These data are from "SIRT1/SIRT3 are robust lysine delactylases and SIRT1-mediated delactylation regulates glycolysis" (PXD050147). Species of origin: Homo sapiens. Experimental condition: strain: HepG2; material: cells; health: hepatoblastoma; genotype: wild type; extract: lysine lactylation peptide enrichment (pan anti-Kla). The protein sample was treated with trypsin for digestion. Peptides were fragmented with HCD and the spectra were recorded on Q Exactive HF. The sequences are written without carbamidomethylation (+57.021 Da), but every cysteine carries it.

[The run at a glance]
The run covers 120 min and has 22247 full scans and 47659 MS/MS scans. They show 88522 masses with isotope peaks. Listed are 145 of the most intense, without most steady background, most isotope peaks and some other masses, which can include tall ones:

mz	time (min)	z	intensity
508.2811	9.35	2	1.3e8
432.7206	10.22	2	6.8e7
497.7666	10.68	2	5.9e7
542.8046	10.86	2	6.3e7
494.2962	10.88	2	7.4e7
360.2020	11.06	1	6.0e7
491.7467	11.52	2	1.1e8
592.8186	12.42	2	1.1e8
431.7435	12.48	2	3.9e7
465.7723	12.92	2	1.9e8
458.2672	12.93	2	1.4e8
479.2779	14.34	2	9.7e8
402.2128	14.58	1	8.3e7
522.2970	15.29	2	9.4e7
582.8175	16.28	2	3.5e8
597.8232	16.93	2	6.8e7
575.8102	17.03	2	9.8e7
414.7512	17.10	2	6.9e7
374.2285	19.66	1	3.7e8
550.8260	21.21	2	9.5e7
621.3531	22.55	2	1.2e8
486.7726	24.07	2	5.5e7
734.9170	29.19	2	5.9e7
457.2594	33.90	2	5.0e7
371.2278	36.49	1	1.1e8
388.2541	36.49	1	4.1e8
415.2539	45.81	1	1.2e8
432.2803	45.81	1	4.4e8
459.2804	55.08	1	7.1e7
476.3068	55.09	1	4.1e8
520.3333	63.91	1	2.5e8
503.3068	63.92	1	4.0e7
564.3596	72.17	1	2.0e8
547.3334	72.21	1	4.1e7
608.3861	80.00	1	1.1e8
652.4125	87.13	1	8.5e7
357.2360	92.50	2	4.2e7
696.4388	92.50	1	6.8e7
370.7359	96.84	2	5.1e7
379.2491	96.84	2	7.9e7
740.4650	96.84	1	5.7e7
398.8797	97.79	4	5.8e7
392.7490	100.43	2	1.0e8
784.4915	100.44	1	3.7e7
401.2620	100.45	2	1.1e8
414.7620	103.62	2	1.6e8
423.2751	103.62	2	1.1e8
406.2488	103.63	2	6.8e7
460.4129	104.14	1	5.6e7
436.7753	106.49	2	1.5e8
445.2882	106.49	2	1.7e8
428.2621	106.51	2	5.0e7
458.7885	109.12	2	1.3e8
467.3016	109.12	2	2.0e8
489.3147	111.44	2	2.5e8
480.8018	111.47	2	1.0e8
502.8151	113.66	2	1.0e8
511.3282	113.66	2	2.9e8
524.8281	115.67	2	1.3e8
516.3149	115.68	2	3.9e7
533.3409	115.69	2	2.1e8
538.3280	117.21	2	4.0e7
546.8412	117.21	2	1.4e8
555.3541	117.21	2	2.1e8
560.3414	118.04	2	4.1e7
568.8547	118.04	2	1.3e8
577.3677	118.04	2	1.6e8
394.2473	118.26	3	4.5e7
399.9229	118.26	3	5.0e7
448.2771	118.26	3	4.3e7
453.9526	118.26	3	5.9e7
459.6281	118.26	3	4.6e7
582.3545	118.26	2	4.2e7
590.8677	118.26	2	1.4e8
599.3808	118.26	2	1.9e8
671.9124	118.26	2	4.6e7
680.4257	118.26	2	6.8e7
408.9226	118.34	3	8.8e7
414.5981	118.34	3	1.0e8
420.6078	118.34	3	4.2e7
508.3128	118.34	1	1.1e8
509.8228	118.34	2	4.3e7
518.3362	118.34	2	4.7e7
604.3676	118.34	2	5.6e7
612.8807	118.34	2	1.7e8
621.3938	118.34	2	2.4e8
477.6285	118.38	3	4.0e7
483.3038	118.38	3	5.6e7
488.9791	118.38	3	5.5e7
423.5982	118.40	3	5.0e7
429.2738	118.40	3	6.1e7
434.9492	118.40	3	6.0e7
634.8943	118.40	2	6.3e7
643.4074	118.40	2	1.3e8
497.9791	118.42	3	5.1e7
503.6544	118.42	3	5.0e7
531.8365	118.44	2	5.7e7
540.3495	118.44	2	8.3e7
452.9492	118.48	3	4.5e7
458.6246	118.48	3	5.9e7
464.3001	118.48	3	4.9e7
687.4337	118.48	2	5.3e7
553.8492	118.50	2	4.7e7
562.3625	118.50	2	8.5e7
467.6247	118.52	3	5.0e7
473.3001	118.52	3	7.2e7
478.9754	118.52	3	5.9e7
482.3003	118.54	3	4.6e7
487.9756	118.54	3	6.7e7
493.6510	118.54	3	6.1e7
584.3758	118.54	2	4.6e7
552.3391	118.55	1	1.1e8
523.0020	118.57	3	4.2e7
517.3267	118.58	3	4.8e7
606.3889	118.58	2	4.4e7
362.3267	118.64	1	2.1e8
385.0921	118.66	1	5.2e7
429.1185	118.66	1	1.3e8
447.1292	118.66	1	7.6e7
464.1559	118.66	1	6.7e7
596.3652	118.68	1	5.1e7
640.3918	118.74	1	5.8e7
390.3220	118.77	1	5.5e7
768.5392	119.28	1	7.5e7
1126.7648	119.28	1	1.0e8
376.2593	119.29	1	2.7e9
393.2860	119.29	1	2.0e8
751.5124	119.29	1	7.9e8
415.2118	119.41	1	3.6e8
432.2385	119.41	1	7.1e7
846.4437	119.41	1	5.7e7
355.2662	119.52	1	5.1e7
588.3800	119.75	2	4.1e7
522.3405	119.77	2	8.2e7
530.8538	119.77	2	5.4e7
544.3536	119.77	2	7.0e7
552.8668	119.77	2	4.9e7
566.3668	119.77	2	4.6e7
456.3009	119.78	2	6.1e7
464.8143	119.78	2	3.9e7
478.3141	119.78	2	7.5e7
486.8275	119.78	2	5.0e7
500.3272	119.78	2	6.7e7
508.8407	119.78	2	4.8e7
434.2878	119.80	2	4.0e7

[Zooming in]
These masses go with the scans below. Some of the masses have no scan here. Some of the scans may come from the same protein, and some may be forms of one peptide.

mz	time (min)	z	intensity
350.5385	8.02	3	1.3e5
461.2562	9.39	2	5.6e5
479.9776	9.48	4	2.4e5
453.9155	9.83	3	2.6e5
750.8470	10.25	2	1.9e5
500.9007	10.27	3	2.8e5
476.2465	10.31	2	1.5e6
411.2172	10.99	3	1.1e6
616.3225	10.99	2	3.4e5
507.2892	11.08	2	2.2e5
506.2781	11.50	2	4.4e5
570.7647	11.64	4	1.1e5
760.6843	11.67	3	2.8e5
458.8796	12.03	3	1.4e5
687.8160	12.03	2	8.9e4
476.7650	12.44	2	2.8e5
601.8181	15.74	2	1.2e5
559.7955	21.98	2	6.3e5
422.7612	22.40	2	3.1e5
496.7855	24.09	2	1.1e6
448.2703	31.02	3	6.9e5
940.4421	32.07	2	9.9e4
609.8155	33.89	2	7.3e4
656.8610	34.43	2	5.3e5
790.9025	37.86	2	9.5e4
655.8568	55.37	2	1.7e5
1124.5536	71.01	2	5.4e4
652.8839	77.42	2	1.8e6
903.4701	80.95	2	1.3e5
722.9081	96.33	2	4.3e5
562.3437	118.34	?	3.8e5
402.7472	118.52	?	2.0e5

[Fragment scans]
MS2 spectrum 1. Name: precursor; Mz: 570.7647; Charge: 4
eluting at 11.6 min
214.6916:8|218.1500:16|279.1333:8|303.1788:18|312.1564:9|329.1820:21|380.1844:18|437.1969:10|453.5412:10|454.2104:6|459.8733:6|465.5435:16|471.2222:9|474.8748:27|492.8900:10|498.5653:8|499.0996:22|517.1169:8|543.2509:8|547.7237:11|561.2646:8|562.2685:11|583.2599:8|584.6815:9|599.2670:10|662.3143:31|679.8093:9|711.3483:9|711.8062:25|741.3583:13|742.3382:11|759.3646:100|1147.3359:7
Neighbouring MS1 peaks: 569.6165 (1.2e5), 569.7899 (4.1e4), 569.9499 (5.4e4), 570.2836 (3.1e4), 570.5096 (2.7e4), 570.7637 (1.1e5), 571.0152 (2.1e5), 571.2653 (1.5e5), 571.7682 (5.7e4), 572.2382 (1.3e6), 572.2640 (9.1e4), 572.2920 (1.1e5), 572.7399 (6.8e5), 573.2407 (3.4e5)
Rank 1: K(+72.02)QVDSEHM(+15.99)HQNVPTEEQR, possible, 40%
Ions assigned:
ion	m/z
y_2	303.1788
b_2-NH3	312.1564
b_2	329.1820
b_6 2+	380.1844
b_11 3+	474.8748
y_4-H2O	543.2509
y_4	561.2646
y_5	662.3143
b_11 2+	711.8062
y_6-H2O	741.3583
b_6-NH3	742.3382
b_6	759.3646

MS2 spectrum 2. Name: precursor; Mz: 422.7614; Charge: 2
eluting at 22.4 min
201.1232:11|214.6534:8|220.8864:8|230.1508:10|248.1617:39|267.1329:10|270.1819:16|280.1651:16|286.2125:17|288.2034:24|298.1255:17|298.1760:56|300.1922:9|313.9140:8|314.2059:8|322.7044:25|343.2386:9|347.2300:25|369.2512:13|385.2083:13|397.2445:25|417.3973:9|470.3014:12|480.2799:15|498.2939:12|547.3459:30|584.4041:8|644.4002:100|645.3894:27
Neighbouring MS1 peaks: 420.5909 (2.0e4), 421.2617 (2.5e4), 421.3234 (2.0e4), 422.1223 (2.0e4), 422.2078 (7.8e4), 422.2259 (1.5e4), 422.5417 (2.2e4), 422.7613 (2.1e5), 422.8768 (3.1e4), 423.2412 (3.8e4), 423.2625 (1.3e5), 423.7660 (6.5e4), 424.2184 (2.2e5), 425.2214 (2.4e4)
Rank 1: K(+72.02)PSIVTK, likely, 75%
Ions assigned:
ion	m/z
SI internal	201.1232
y_2-H2O	230.1508
y_2	248.1617
a_2	270.1819
b_2-H2O	280.1651
b_2	298.1760
SIV internal	300.1922
IVT internal	314.2059
y_6 2+	322.7044
y_3	347.2300
b_3	385.2083
PSIV internal	397.2445
a_4	470.3014
b_4-H2O	480.2799
b_4	498.2939
y_5	547.3459
y_6	644.4002

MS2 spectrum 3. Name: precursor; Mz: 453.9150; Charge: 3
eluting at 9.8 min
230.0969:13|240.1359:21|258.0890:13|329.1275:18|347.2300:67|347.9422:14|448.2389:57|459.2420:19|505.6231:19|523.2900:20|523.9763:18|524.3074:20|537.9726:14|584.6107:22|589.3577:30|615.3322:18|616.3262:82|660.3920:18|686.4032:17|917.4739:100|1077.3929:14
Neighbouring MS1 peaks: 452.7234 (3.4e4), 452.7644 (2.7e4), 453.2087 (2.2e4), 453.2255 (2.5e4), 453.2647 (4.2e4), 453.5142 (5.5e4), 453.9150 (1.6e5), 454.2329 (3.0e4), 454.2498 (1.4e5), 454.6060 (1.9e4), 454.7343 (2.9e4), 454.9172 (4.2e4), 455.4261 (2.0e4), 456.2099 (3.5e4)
Rank 1: KGEKPCALEK(+72.02)K, likely, 70%; KGEKPCALEKK(+72.02), unlikely, 20%
The peaks do not settle the modification site.
Ions assigned, taking the likeliest candidate:
ion	m/z
PC-CO internal	230.0969
PC internal	258.0890
PCA internal	329.1275
y_2	347.2300
precursor-NH3 3+	448.2389
y_7 2+	459.2420
y_8 2+	523.2900
y_4	589.3577
y_10 2+	616.3262
y_5	660.3920
y_7	917.4739

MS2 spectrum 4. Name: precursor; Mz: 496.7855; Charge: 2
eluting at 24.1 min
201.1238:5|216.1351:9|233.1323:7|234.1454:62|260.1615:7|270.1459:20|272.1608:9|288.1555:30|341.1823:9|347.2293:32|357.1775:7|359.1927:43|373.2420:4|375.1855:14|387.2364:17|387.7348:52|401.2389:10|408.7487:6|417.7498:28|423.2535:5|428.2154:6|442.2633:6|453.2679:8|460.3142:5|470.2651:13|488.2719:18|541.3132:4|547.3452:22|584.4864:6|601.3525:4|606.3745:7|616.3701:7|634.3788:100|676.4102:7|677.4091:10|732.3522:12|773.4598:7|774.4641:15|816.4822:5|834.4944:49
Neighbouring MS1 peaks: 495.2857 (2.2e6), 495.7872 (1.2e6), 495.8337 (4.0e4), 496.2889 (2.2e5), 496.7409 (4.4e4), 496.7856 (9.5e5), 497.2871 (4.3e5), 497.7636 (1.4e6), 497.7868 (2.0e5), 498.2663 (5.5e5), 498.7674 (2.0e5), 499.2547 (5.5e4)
Rank 1: SAK(+72.02)SSIISK, likely, 75%
Ions assigned:
ion	m/z
SI internal	201.1238
y_2-H2O	216.1351
y_2	234.1454
K(+72.02)S-CO internal	260.1615
K(+72.02)S-H2O internal	270.1459
AK(+72.02) internal	272.1608
K(+72.02)S internal	288.1555
b_3-H2O	341.1823
y_3	347.2293
K(+72.02)SS-H2O internal	357.1775
b_3	359.1927
K(+72.02)SS internal	375.1855
SSII internal	401.2389
y_7-H2O 2+	408.7487
y_7 2+	417.7498
b_4-H2O	428.2154
y_8 2+	453.2679
y_4	460.3142
precursor-NH3 2+	488.2719
y_5	547.3452
y_6-H2O	616.3701
y_6	634.3788
y_7-H2O	816.4822
y_7	834.4944

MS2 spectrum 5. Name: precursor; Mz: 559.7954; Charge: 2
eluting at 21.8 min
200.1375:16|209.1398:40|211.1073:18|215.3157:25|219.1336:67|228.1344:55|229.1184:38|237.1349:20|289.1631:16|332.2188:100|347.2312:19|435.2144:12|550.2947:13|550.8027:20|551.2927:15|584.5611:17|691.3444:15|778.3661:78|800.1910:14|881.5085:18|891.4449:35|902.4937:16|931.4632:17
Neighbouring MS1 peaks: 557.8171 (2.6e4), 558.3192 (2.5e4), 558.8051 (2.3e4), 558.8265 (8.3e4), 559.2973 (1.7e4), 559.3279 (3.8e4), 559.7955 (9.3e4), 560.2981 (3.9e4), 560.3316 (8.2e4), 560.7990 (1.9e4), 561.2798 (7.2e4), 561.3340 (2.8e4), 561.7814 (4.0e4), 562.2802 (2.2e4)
Rank 1: LNISSK(+72.02)DNR, probable, 85%
Ions assigned:
ion	m/z
a_2	200.1375
b_2-NH3	211.1073
b_2	228.1344
y_2	289.1631
y_5	691.3444
y_6	778.3661
y_7	891.4449

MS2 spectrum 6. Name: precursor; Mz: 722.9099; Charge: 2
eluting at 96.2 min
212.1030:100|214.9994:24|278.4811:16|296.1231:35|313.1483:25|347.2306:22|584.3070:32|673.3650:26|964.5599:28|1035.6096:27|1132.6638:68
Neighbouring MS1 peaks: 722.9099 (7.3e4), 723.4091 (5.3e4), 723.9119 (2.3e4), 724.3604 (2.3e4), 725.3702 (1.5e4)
Rank 1: NPTPAYLDLLK(+72.02)K, possible, 40%
Ions assigned:
ion	m/z
b_2	212.1030
b_3-NH3	296.1231
b_3	313.1483
y_2	347.2306
y_7	964.5599
y_8	1035.6096
y_9	1132.6638

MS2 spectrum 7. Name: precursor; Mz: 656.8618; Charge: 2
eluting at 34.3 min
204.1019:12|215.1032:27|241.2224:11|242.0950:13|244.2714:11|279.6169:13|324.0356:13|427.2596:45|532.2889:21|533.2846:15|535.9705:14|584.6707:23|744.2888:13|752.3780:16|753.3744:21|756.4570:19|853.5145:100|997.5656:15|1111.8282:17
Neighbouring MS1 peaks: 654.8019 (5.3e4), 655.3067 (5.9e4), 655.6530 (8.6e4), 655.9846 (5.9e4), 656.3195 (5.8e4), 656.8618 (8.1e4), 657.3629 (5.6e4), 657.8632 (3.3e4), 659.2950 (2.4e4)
Rank 1: DVTGSPPAK(+72.02)QLK, unlikely, 35%
Ions assigned:
ion	m/z
b_2	215.1032
y_7 2+	427.2596
y_6	756.4570
y_7	853.5145
y_9	997.5656

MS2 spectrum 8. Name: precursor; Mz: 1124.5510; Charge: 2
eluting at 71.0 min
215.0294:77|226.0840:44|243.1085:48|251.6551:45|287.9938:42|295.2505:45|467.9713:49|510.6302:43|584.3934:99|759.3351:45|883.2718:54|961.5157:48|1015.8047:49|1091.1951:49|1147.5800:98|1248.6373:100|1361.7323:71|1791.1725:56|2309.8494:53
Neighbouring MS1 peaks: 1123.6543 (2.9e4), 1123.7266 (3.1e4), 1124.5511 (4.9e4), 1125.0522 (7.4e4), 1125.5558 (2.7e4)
Rank 1: NQDTEDALLTADSAQTK(+72.02)NLK, unlikely, 25%; NQDTEDALLTADSAQTKNLK(+72.02), unlikely, 5%
The peaks do not settle the modification site.
Ions assigned, taking the likeliest candidate:
ion	m/z
b_2-NH3	226.0840
b_2	243.1085
y_8	961.5157
y_10	1147.5800
y_11	1248.6373
y_12	1361.7323

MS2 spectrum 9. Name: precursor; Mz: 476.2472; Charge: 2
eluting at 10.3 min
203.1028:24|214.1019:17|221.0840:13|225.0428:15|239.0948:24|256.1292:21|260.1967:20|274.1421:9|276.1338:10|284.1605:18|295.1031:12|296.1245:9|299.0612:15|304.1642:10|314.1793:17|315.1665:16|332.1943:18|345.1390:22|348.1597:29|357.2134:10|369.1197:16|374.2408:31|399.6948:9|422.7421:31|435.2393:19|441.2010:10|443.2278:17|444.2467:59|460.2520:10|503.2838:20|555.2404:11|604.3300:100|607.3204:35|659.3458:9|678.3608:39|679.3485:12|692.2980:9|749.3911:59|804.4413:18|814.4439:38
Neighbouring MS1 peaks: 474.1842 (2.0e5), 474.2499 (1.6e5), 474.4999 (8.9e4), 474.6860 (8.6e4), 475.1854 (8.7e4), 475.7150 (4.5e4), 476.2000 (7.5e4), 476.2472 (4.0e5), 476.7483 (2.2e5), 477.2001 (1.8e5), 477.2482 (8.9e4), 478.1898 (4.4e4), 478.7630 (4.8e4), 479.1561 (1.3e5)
Rank 1: M(+15.99)K(+72.02)TENLK, probable, 90%
Ions assigned:
ion	m/z
y_2	260.1967
b_2-CH4SO	284.1605
TEN internal	345.1390
b_2	348.1597
y_3-NH3	357.2134
y_3	374.2408
precursor-CH4SO 2+	444.2467
y_4	503.2838
y_5	604.3300
b_5	692.2980
y_6	804.4413
Apparently also in the isolation window: TTAAFQQGK (2+), giving b_2 203.1028, b_3 274.1421, y_3 332.1943, y_4 460.2520, y_5 607.3204, y_6 678.3608, y_7 749.3911

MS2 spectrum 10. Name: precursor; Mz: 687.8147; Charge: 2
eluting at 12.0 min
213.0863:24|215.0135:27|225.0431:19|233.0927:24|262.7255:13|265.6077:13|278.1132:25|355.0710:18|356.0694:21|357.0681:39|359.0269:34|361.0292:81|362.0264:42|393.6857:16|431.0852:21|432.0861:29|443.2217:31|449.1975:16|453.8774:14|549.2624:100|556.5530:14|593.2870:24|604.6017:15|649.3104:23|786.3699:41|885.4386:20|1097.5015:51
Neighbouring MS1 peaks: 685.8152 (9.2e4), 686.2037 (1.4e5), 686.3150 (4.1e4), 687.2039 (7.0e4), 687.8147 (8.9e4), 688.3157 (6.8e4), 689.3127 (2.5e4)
Rank 1: YNPDVHK(+72.02)NCR, probable, 90%
Ions assigned:
ion	m/z
PD internal	213.0863
b_2	278.1132
y_5 2+	393.6857
y_6 2+	443.2217
y_3	449.1975
y_8 2+	549.2624
y_4	649.3104
y_5	786.3699
y_6	885.4386

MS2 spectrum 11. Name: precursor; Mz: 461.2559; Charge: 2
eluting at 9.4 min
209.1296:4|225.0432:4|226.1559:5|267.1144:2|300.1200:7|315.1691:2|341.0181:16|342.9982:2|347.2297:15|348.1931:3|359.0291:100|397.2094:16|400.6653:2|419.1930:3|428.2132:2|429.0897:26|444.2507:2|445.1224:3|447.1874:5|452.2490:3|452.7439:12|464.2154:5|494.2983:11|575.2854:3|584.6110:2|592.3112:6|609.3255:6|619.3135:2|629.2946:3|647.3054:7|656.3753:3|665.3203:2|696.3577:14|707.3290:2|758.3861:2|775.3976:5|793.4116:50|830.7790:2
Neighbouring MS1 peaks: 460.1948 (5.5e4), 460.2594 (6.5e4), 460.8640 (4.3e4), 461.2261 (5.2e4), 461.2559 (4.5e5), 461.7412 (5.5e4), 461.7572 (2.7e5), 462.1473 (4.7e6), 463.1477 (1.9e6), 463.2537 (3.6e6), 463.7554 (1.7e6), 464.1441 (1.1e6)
Rank 1: KPSDFK(+72.02)K, likely, 65%; KPSDFKK(+72.02), unlikely, 10%
The peaks do not settle the modification site.
Ions assigned, taking the likeliest candidate:
ion	m/z
b_2-NH3	209.1296
b_2	226.1559
PSD internal	300.1200
y_2	347.2297
FK(+72.02) internal	348.1931
y_6 2+	397.2094
b_4	428.2132
PSDF internal	447.1874
precursor-H2O 2+	452.2490
precursor-NH3 2+	452.7439
y_3	494.2983
b_5	575.2854
y_4	609.3255
PSDFK(+72.02) internal	647.3054
y_5	696.3577
b_6	775.3976
y_6	793.4116

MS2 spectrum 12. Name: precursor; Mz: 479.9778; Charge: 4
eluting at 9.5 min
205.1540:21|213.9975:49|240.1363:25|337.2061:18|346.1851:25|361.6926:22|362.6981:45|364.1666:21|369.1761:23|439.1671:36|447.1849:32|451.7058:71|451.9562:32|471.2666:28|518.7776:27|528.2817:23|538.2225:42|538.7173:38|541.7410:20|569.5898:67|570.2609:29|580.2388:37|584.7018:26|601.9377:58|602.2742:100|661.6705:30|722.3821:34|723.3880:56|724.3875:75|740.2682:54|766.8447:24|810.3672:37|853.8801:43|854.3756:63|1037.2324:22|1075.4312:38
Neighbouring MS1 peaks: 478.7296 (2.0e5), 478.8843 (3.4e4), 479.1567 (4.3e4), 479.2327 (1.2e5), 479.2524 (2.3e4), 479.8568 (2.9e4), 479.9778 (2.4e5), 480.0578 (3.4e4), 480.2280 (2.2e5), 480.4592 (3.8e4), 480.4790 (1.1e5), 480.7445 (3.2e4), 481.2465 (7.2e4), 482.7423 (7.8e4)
Rank 1: LPSSK(+72.02)EKPTHCSECGK, likely, 75%; LPSSKEK(+72.02)PTHCSECGK, unlikely, 15%
The peaks do not settle the modification site.
Ions assigned, taking the likeliest candidate:
ion	m/z
y_3	364.1666
y_7 2+	439.1671
y_15 4+	451.7058
y_15 4+ isotope	451.9562
y_9 2+	538.2225
y_14 3+	569.5898
y_5	580.2388
y_15 3+	601.9377
y_10 2+	602.2742
y_6	740.2682
y_12 2+	766.8447
y_13 2+	810.3672
y_14 2+	853.8801
y_14 2+ isotope	854.3756
y_9	1075.4312

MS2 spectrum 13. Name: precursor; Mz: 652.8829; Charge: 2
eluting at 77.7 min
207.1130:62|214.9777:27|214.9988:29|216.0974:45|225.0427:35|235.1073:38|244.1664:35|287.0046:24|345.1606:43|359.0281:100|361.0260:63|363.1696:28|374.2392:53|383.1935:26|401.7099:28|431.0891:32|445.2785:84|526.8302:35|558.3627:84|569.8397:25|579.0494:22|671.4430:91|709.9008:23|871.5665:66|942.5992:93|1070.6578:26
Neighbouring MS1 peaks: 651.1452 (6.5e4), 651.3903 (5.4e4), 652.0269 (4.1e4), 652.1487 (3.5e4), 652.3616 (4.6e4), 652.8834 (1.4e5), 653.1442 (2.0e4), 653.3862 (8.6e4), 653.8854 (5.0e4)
Rank 1: FSQAK(+72.02)LLAGAVK, probable, 90%
Ions assigned:
ion	m/z
a_2	207.1130
SQ internal	216.0974
b_2	235.1073
b_3-H2O	345.1606
b_3	363.1696
y_4	374.2392
y_5	445.2785
y_6	558.3627
y_7	671.4430
y_8	871.5665
y_9	942.5992
y_10	1070.6578

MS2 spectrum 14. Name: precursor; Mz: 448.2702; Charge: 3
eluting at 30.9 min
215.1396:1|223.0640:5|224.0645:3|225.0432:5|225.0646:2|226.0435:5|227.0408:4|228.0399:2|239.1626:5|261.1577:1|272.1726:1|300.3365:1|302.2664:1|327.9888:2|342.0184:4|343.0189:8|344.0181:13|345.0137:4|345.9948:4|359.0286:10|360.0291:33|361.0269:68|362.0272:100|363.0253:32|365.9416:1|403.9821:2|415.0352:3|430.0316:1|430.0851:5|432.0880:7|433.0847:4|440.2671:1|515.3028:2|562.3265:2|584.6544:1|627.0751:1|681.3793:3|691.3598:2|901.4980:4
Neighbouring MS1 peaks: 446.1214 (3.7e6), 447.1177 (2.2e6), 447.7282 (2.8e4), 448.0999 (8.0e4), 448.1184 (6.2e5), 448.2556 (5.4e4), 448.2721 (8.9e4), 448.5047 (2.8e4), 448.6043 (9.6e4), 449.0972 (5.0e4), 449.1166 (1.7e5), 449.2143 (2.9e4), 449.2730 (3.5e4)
Rank 1: LTVKPIETK(+72.02)NK, unlikely, 35%
Ions assigned:
ion	m/z
b_2	215.1396
y_2	261.1577
y_8 2+	515.3028
y_4	562.3265
y_5	691.3598
y_7	901.4980

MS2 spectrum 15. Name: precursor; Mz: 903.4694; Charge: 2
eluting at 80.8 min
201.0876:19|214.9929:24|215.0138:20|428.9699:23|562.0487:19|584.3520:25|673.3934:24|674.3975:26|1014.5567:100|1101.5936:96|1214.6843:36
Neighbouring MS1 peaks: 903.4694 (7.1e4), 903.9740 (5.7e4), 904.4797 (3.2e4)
Rank 1: VEAEYLSPLDK(+72.02)SQVR, unlikely, 35%
Ions assigned:
ion	m/z
EA internal	201.0876
y_8	1014.5567
y_9	1101.5936
y_10	1214.6843

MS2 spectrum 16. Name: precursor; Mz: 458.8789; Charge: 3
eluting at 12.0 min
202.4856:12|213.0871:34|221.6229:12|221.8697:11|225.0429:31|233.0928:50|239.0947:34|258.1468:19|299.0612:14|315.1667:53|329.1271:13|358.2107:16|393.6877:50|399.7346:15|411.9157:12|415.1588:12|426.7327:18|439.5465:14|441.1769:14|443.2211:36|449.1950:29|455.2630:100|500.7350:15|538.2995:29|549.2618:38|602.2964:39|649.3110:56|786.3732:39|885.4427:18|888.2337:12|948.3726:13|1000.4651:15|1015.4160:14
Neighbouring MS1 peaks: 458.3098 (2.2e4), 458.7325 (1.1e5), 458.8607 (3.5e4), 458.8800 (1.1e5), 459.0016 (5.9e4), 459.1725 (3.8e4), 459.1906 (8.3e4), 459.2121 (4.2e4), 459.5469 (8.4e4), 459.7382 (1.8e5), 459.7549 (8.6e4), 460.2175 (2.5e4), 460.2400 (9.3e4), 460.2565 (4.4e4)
Same neutral mass as scan 10, at another charge and at about the same time. Shared peaks include that scan's y_3, y_4, y_5, y_5 2+, y_6, y_6 2+ and y_8 2+.
Rank 1: YNPDVHK(+72.02)NCR, probable, 90%
Ions assigned:
ion	m/z
y_5 2+	393.6877
y_6 2+	443.2211
y_3	449.1950
y_7 2+	500.7350
y_8 2+	549.2618
y_4	649.3110
y_5	786.3732
y_6	885.4427
y_7	1000.4651

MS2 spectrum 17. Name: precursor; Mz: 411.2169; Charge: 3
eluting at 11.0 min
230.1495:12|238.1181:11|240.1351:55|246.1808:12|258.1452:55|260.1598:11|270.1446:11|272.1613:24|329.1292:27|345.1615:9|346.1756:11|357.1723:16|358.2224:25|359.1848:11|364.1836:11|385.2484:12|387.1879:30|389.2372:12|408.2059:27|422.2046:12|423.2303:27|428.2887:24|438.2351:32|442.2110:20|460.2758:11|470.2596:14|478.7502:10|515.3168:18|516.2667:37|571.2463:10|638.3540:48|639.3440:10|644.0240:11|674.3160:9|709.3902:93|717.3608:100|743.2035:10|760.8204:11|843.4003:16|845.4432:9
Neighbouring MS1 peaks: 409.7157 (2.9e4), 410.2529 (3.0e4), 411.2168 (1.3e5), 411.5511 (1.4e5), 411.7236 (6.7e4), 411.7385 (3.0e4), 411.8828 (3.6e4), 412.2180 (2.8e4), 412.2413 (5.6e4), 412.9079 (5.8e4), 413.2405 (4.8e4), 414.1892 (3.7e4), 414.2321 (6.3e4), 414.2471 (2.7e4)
Rank 1: K(+72.02)GEKPCALEK, probable, 90%
Ions assigned:
ion	m/z
a_2	230.1495
b_2-H2O	240.1351
b_2	258.1452
PCA internal	329.1292
CAL internal	345.1615
y_6 2+	359.1848
b_3	387.1879
y_3	389.2372
b_7 2+	422.2046
y_7 2+	423.2303
PCAL internal	442.2110
y_4	460.2758
b_8 2+	478.7502
y_9 2+	516.2667
y_6	717.3608
b_7	843.4003
y_7	845.4432

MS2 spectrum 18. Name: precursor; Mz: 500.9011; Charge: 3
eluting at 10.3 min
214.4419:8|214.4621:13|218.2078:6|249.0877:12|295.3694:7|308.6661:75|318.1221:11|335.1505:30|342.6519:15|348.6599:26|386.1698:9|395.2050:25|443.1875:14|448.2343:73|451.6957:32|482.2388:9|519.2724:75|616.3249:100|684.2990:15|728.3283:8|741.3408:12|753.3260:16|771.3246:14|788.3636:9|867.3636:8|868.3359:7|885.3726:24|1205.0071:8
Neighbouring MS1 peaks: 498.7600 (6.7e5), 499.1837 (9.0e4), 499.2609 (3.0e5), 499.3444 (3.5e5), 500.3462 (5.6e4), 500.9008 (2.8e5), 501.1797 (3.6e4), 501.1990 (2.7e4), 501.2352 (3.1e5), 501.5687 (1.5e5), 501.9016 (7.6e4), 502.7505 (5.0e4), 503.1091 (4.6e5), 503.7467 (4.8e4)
Rank 1: K(+72.02)GHSSDSNPAICR, probable, 90%
Ions assigned:
ion	m/z
y_5 2+	308.6661
y_2-NH3	318.1221
y_2	335.1505
b_6 2+	342.6519
b_7 2+	386.1698
b_3	395.2050
b_8 2+	443.1875
y_3	448.2343
b_4	482.2388
y_4	519.2724
y_5	616.3249
b_6	684.2990
b_7	771.3246
b_8-H2O	867.3636
b_8	885.3726

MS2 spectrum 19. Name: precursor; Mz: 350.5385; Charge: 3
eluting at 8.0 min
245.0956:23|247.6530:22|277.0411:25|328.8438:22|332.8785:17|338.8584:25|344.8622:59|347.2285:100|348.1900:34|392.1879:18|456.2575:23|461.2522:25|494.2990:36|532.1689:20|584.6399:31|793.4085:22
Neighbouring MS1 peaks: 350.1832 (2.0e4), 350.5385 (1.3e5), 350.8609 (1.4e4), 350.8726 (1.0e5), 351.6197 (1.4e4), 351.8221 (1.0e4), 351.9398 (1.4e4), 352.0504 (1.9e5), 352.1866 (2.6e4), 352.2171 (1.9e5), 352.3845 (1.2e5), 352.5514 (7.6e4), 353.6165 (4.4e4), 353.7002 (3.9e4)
Rank 1: KKPSDFK(+72.02)K, possible, 55%; KKPSDFKK(+72.02), unlikely, 35%
The peaks do not settle the modification site.
Ions assigned, taking the likeliest candidate:
ion	m/z
y_3 2+	247.6530
precursor-NH3 3+	344.8622
y_2	347.2285
FK(+72.02) internal	348.1900
y_7 2+	461.2522
y_3	494.2990
y_6	793.4085

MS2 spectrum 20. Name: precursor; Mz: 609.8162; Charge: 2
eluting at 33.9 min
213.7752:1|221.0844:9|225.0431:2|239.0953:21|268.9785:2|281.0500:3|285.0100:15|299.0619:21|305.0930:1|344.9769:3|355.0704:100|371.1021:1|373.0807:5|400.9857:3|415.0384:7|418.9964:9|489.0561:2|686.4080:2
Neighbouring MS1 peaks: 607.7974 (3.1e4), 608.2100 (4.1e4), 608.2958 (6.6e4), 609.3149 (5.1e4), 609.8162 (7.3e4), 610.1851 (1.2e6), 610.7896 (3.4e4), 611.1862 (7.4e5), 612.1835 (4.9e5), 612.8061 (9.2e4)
Rank 1: SCGLNPK(+72.02)LEK as its M+1 isotope, unlikely, 25%; SCGLNPKLEK(+72.02) as its M+1 isotope, unlikely, 15%
The peaks do not settle the modification site.
Ions assigned, taking the likeliest candidate:
ion	m/z
b_3	305.0930
y_5	686.4080

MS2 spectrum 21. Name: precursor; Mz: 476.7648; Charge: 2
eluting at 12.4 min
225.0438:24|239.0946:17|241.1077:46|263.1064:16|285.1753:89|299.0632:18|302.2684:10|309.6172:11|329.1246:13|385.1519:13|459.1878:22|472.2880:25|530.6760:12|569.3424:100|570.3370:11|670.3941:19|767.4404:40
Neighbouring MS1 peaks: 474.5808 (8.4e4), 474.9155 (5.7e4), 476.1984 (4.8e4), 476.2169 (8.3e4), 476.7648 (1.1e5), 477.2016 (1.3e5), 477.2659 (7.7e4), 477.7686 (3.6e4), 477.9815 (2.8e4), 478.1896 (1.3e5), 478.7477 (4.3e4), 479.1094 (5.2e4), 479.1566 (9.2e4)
Rank 1: NAPTPPK(+72.02)R, probable, 90%
Ions assigned:
ion	m/z
y_4 2+	285.1753
y_3	472.2880
y_4	569.3424
y_5	670.3941
y_6	767.4404

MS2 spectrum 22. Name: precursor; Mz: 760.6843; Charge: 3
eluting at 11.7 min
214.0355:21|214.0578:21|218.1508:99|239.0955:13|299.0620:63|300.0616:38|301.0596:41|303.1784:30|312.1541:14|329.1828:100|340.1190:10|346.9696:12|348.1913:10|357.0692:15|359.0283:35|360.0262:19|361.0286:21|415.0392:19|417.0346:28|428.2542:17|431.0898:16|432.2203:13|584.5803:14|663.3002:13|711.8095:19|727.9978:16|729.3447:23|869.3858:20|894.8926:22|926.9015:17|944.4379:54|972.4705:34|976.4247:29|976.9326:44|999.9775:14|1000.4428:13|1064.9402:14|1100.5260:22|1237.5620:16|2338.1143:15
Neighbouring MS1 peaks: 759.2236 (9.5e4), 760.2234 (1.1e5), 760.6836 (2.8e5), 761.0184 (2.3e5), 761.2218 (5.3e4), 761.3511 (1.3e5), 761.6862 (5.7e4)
Rank 1: K(+72.02)QVDSEHM(+15.99)HQNVPTEEQR, possible, 40%
Ions assigned:
ion	m/z
y_2	303.1784
b_2-NH3	312.1541
b_2	329.1828
b_3	428.2542
y_3	432.2203
b_11 2+	711.8095
y_14 2+	869.3858
y_15 2+	926.9015
y_16-CH4SO 2+	944.4379
y_8	972.4705
y_16 2+	976.4247
y_16 2+ isotope	976.9326
y_9	1100.5260

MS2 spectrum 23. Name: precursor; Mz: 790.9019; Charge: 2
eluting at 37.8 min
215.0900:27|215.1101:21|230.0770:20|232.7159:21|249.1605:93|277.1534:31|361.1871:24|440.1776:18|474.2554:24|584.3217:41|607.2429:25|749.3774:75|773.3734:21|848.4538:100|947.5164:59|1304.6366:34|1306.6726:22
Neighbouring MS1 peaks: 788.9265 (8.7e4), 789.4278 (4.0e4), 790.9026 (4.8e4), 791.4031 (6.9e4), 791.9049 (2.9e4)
Rank 1: YIDNQVVSTK(+72.02)GER, possible, 40%
Ions assigned:
ion	m/z
DN internal	230.0770
a_2	249.1605
b_2	277.1534
y_3	361.1871
y_8 2+	474.2554
y_6	749.3774
y_7	848.4538
y_8	947.5164
y_11	1304.6366

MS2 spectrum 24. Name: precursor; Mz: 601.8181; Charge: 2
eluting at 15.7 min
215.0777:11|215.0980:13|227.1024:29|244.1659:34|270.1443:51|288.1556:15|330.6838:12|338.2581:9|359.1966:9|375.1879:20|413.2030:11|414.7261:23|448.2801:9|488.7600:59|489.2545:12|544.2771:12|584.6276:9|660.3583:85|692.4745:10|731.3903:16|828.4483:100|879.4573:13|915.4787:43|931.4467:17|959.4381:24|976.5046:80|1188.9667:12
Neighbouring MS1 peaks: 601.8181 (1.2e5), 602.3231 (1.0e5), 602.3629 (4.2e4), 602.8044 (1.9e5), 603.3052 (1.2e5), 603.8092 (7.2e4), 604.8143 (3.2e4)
Rank 1: TSVSPAPDK(+72.02)TK, likely, 80%; TSVSPAPDKTK(+72.02), unlikely, 5%
The peaks do not settle the modification site.
Ions assigned, taking the likeliest candidate:
ion	m/z
b_3-H2O	270.1443
b_3	288.1556
y_5 2+	330.6838
b_4	375.1879
PDK(+72.02) internal	413.2030
y_7 2+	414.7261
y_3	448.2801
y_5	660.3583
y_6	731.3903
y_7	828.4483
y_8	915.4787

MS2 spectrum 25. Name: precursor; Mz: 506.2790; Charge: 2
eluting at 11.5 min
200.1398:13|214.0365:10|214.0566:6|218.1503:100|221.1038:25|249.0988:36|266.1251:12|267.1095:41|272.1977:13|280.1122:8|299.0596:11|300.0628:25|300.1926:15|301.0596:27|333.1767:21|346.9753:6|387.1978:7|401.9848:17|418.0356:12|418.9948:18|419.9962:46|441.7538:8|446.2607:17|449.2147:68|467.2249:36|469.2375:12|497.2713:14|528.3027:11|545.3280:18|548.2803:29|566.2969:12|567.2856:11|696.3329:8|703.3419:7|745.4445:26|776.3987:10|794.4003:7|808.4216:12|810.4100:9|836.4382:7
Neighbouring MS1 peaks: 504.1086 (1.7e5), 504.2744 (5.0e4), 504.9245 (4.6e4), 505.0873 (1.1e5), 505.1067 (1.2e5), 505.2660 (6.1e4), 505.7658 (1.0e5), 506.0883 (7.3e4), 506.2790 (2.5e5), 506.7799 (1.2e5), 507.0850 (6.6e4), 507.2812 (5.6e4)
Rank 1: EHK(+72.02)VIDAK, probable, 90%
Ions assigned:
ion	m/z
y_2-H2O	200.1398
y_2	218.1503
b_2-H2O	249.0988
b_2	267.1095
K(+72.02)V-CO internal	272.1977
K(+72.02)V internal	300.1926
y_3	333.1767
y_7 2+	441.7538
y_4	446.2607
b_3-H2O	449.2147
b_3	467.2249
precursor-H2O 2+	497.2713
y_5-NH3	528.3027
y_5	545.3280
b_4-H2O	548.2803
b_4	566.2969
y_6	745.4445
b_6-H2O	776.3987
b_6	794.4003

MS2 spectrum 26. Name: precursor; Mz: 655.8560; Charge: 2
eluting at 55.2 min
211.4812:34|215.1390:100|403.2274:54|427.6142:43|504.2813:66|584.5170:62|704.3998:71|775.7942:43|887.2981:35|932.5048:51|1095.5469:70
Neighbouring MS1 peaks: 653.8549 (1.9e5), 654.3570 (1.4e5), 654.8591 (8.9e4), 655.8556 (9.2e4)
Rank 1: TLYDLK(+72.02)TQAGK as its M+1 isotope, probable, 90%
Ions assigned:
ion	m/z
b_2	215.1390
y_4	403.2274
y_5	504.2813
y_6	704.3998
y_8	932.5048
y_9	1095.5469

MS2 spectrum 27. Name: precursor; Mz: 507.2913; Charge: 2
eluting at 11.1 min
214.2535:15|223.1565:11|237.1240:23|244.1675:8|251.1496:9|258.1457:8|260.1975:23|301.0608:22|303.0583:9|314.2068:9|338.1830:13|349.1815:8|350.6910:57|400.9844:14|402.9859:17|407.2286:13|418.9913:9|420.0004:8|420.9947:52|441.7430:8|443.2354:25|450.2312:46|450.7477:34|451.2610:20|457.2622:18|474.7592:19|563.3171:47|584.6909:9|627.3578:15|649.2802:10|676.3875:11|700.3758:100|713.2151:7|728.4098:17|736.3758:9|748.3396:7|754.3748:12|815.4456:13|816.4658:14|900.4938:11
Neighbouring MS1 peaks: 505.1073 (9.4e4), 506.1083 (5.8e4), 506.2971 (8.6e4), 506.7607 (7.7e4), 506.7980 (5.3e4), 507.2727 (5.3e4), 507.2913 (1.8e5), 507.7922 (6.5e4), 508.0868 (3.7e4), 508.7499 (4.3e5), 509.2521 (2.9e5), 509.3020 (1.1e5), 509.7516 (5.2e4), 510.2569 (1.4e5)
Rank 1: IK(+72.02)HLTSSR, probable, 90%
Ions assigned:
ion	m/z
HL-CO internal	223.1565
HL internal	251.1496
b_2	314.2068
K(+72.02)H internal	338.1830
y_3	349.1815
y_6 2+	350.6910
y_7-H2O 2+	441.7430
y_4	450.2312
y_7 2+	450.7477
b_3	451.2610
y_5	563.3171
y_6	700.3758
y_7	900.4938

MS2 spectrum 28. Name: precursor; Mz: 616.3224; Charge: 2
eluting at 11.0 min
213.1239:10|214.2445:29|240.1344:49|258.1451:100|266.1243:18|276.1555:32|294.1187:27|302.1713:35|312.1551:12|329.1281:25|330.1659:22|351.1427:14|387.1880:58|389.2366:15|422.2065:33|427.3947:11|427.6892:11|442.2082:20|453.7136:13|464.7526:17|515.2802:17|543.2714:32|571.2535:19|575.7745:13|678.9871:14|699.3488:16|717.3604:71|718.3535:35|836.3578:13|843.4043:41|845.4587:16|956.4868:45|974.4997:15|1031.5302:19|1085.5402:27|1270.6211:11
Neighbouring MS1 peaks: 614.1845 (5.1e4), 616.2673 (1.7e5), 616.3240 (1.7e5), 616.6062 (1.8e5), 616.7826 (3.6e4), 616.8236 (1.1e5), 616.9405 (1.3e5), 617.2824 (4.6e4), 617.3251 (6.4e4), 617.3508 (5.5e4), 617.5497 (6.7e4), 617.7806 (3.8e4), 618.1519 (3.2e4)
The same neutral mass as scan 17, at another charge and at about the same time. Recurring here: that scan's b_2, b_3, b_7, b_7 2+, y_3, y_6 and y_7.
Rank 1: K(+72.02)GEKPCALEK, probable, 90%
Ions assigned:
ion	m/z
b_2-H2O	240.1344
b_2	258.1451
y_2	276.1555
PCA internal	329.1281
b_3	387.1880
y_3	389.2366
b_7 2+	422.2065
b_4	515.2802
b_9 2+	543.2714
PCALE internal	571.2535
y_6-H2O	699.3488
y_6	717.3604
b_7	843.4043
y_7	845.4587
b_8	956.4868
y_8	974.4997
y_9	1031.5302
b_9	1085.5402

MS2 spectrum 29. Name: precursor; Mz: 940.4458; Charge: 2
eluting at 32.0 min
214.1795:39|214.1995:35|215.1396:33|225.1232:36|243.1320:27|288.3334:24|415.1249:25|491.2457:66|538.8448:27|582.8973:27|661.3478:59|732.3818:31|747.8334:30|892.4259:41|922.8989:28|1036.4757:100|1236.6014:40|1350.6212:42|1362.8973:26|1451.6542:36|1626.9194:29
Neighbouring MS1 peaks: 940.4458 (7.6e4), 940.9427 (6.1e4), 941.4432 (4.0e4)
Rank 1: ELGETNK(+72.02)GSCAGLSQEK, probable, 90%
Ions assigned:
ion	m/z
a_2	215.1396
b_2-H2O	225.1232
b_2	243.1320
y_4	491.2457
y_6	661.3478
y_7	732.3818
y_8	892.4259
y_10	1036.4757
y_11	1236.6014
y_12	1350.6212
y_13	1451.6542

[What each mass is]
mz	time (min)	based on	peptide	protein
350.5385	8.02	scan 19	KKPSDFK(+72.02)K (site uncertain)	ATRX
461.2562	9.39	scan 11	KPSDFK(+72.02)K (uncertain)	ATRX, if the peptide is right
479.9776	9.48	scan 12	LPSSK(+72.02)EKPTHCSECGK (site uncertain)	ZNF217
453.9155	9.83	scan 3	KGEKPCALEK(+72.02)K (site uncertain)	ATRX
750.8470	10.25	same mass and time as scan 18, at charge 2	K(+72.02)GHSSDSNPAICR	RRP12
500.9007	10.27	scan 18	K(+72.02)GHSSDSNPAICR	RRP12
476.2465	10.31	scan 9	M(+15.99)K(+72.02)TENLK	ATRX
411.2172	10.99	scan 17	K(+72.02)GEKPCALEK	ATRX
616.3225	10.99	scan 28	K(+72.02)GEKPCALEK	ATRX
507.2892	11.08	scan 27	IK(+72.02)HLTSSR	ZNF217
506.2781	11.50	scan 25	EHK(+72.02)VIDAK	ATRX
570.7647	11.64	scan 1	K(+72.02)QVDSEHM(+15.99)HQNVPTEEQR (only a guess)	ATRX, if the peptide is right
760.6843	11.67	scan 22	K(+72.02)QVDSEHM(+15.99)HQNVPTEEQR (only a guess)	ATRX, if the peptide is right
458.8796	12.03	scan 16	YNPDVHK(+72.02)NCR	ZNF217
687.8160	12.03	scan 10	YNPDVHK(+72.02)NCR	ZNF217
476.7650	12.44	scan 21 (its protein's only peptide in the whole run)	NAPTPPK(+72.02)R	ABL2 (rests on one peptide)
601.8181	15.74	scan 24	TSVSPAPDK(+72.02)TK (site uncertain)	ZNF217
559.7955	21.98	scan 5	LNISSK(+72.02)DNR	ATRX
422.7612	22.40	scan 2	K(+72.02)PSIVTK (uncertain)	ATRX, if the peptide is right
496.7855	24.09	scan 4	SAK(+72.02)SSIISK (uncertain)	ATRX, if the peptide is right
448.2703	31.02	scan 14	LTVKPIETK(+72.02)NK (only a guess)	PSME3IP1, if the peptide is right
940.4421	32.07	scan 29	ELGETNK(+72.02)GSCAGLSQEK	ZNF217
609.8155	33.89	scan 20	SCGLNPK(+72.02)LEK as its M+1 isotope (only a guess)	ATRX, if the peptide is right
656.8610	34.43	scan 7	DVTGSPPAK(+72.02)QLK (only a guess)	ZNF217, if the peptide is right
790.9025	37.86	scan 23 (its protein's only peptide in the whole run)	YIDNQVVSTK(+72.02)GER (only a guess)	CUEDC2, if the peptide is right (rests on one peptide)
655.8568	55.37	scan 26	TLYDLK(+72.02)TQAGK as its M+1 isotope	ATRX
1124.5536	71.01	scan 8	NQDTEDALLTADSAQTK(+72.02)NLK (only a guess)	ZNF217, if the peptide is right
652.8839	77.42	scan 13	FSQAK(+72.02)LLAGAVK	PSME3IP1
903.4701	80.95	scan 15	VEAEYLSPLDK(+72.02)SQVR (only a guess)	ZNF217, if the peptide is right
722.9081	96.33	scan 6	NPTPAYLDLLK(+72.02)K (only a guess)	ZNF217, if the peptide is right
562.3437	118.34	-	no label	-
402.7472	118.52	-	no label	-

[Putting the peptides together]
- Scans 3, 5, 9, 17, 19, 25, 26 and 28: 7 peptides of Transcriptional regulator ATRX (ATRX, P46100). These scans cover residues 152-158, 431-438, 445-455, 563-571, 763-773 and 993-1000 of its 2492 residues. Scans 1, 2, 4, 11, 20 and 22 may belong here too.
- Scans 10, 12, 16, 24, 27 and 29: 5 peptides of Zinc finger protein 217 (ZNF217, O75362). These scans cover residues 332-348, 367-382, 464-471, 735-744 and 845-855 of its 1048 residues. Scans 6, 7, 8 and 15 may belong here too.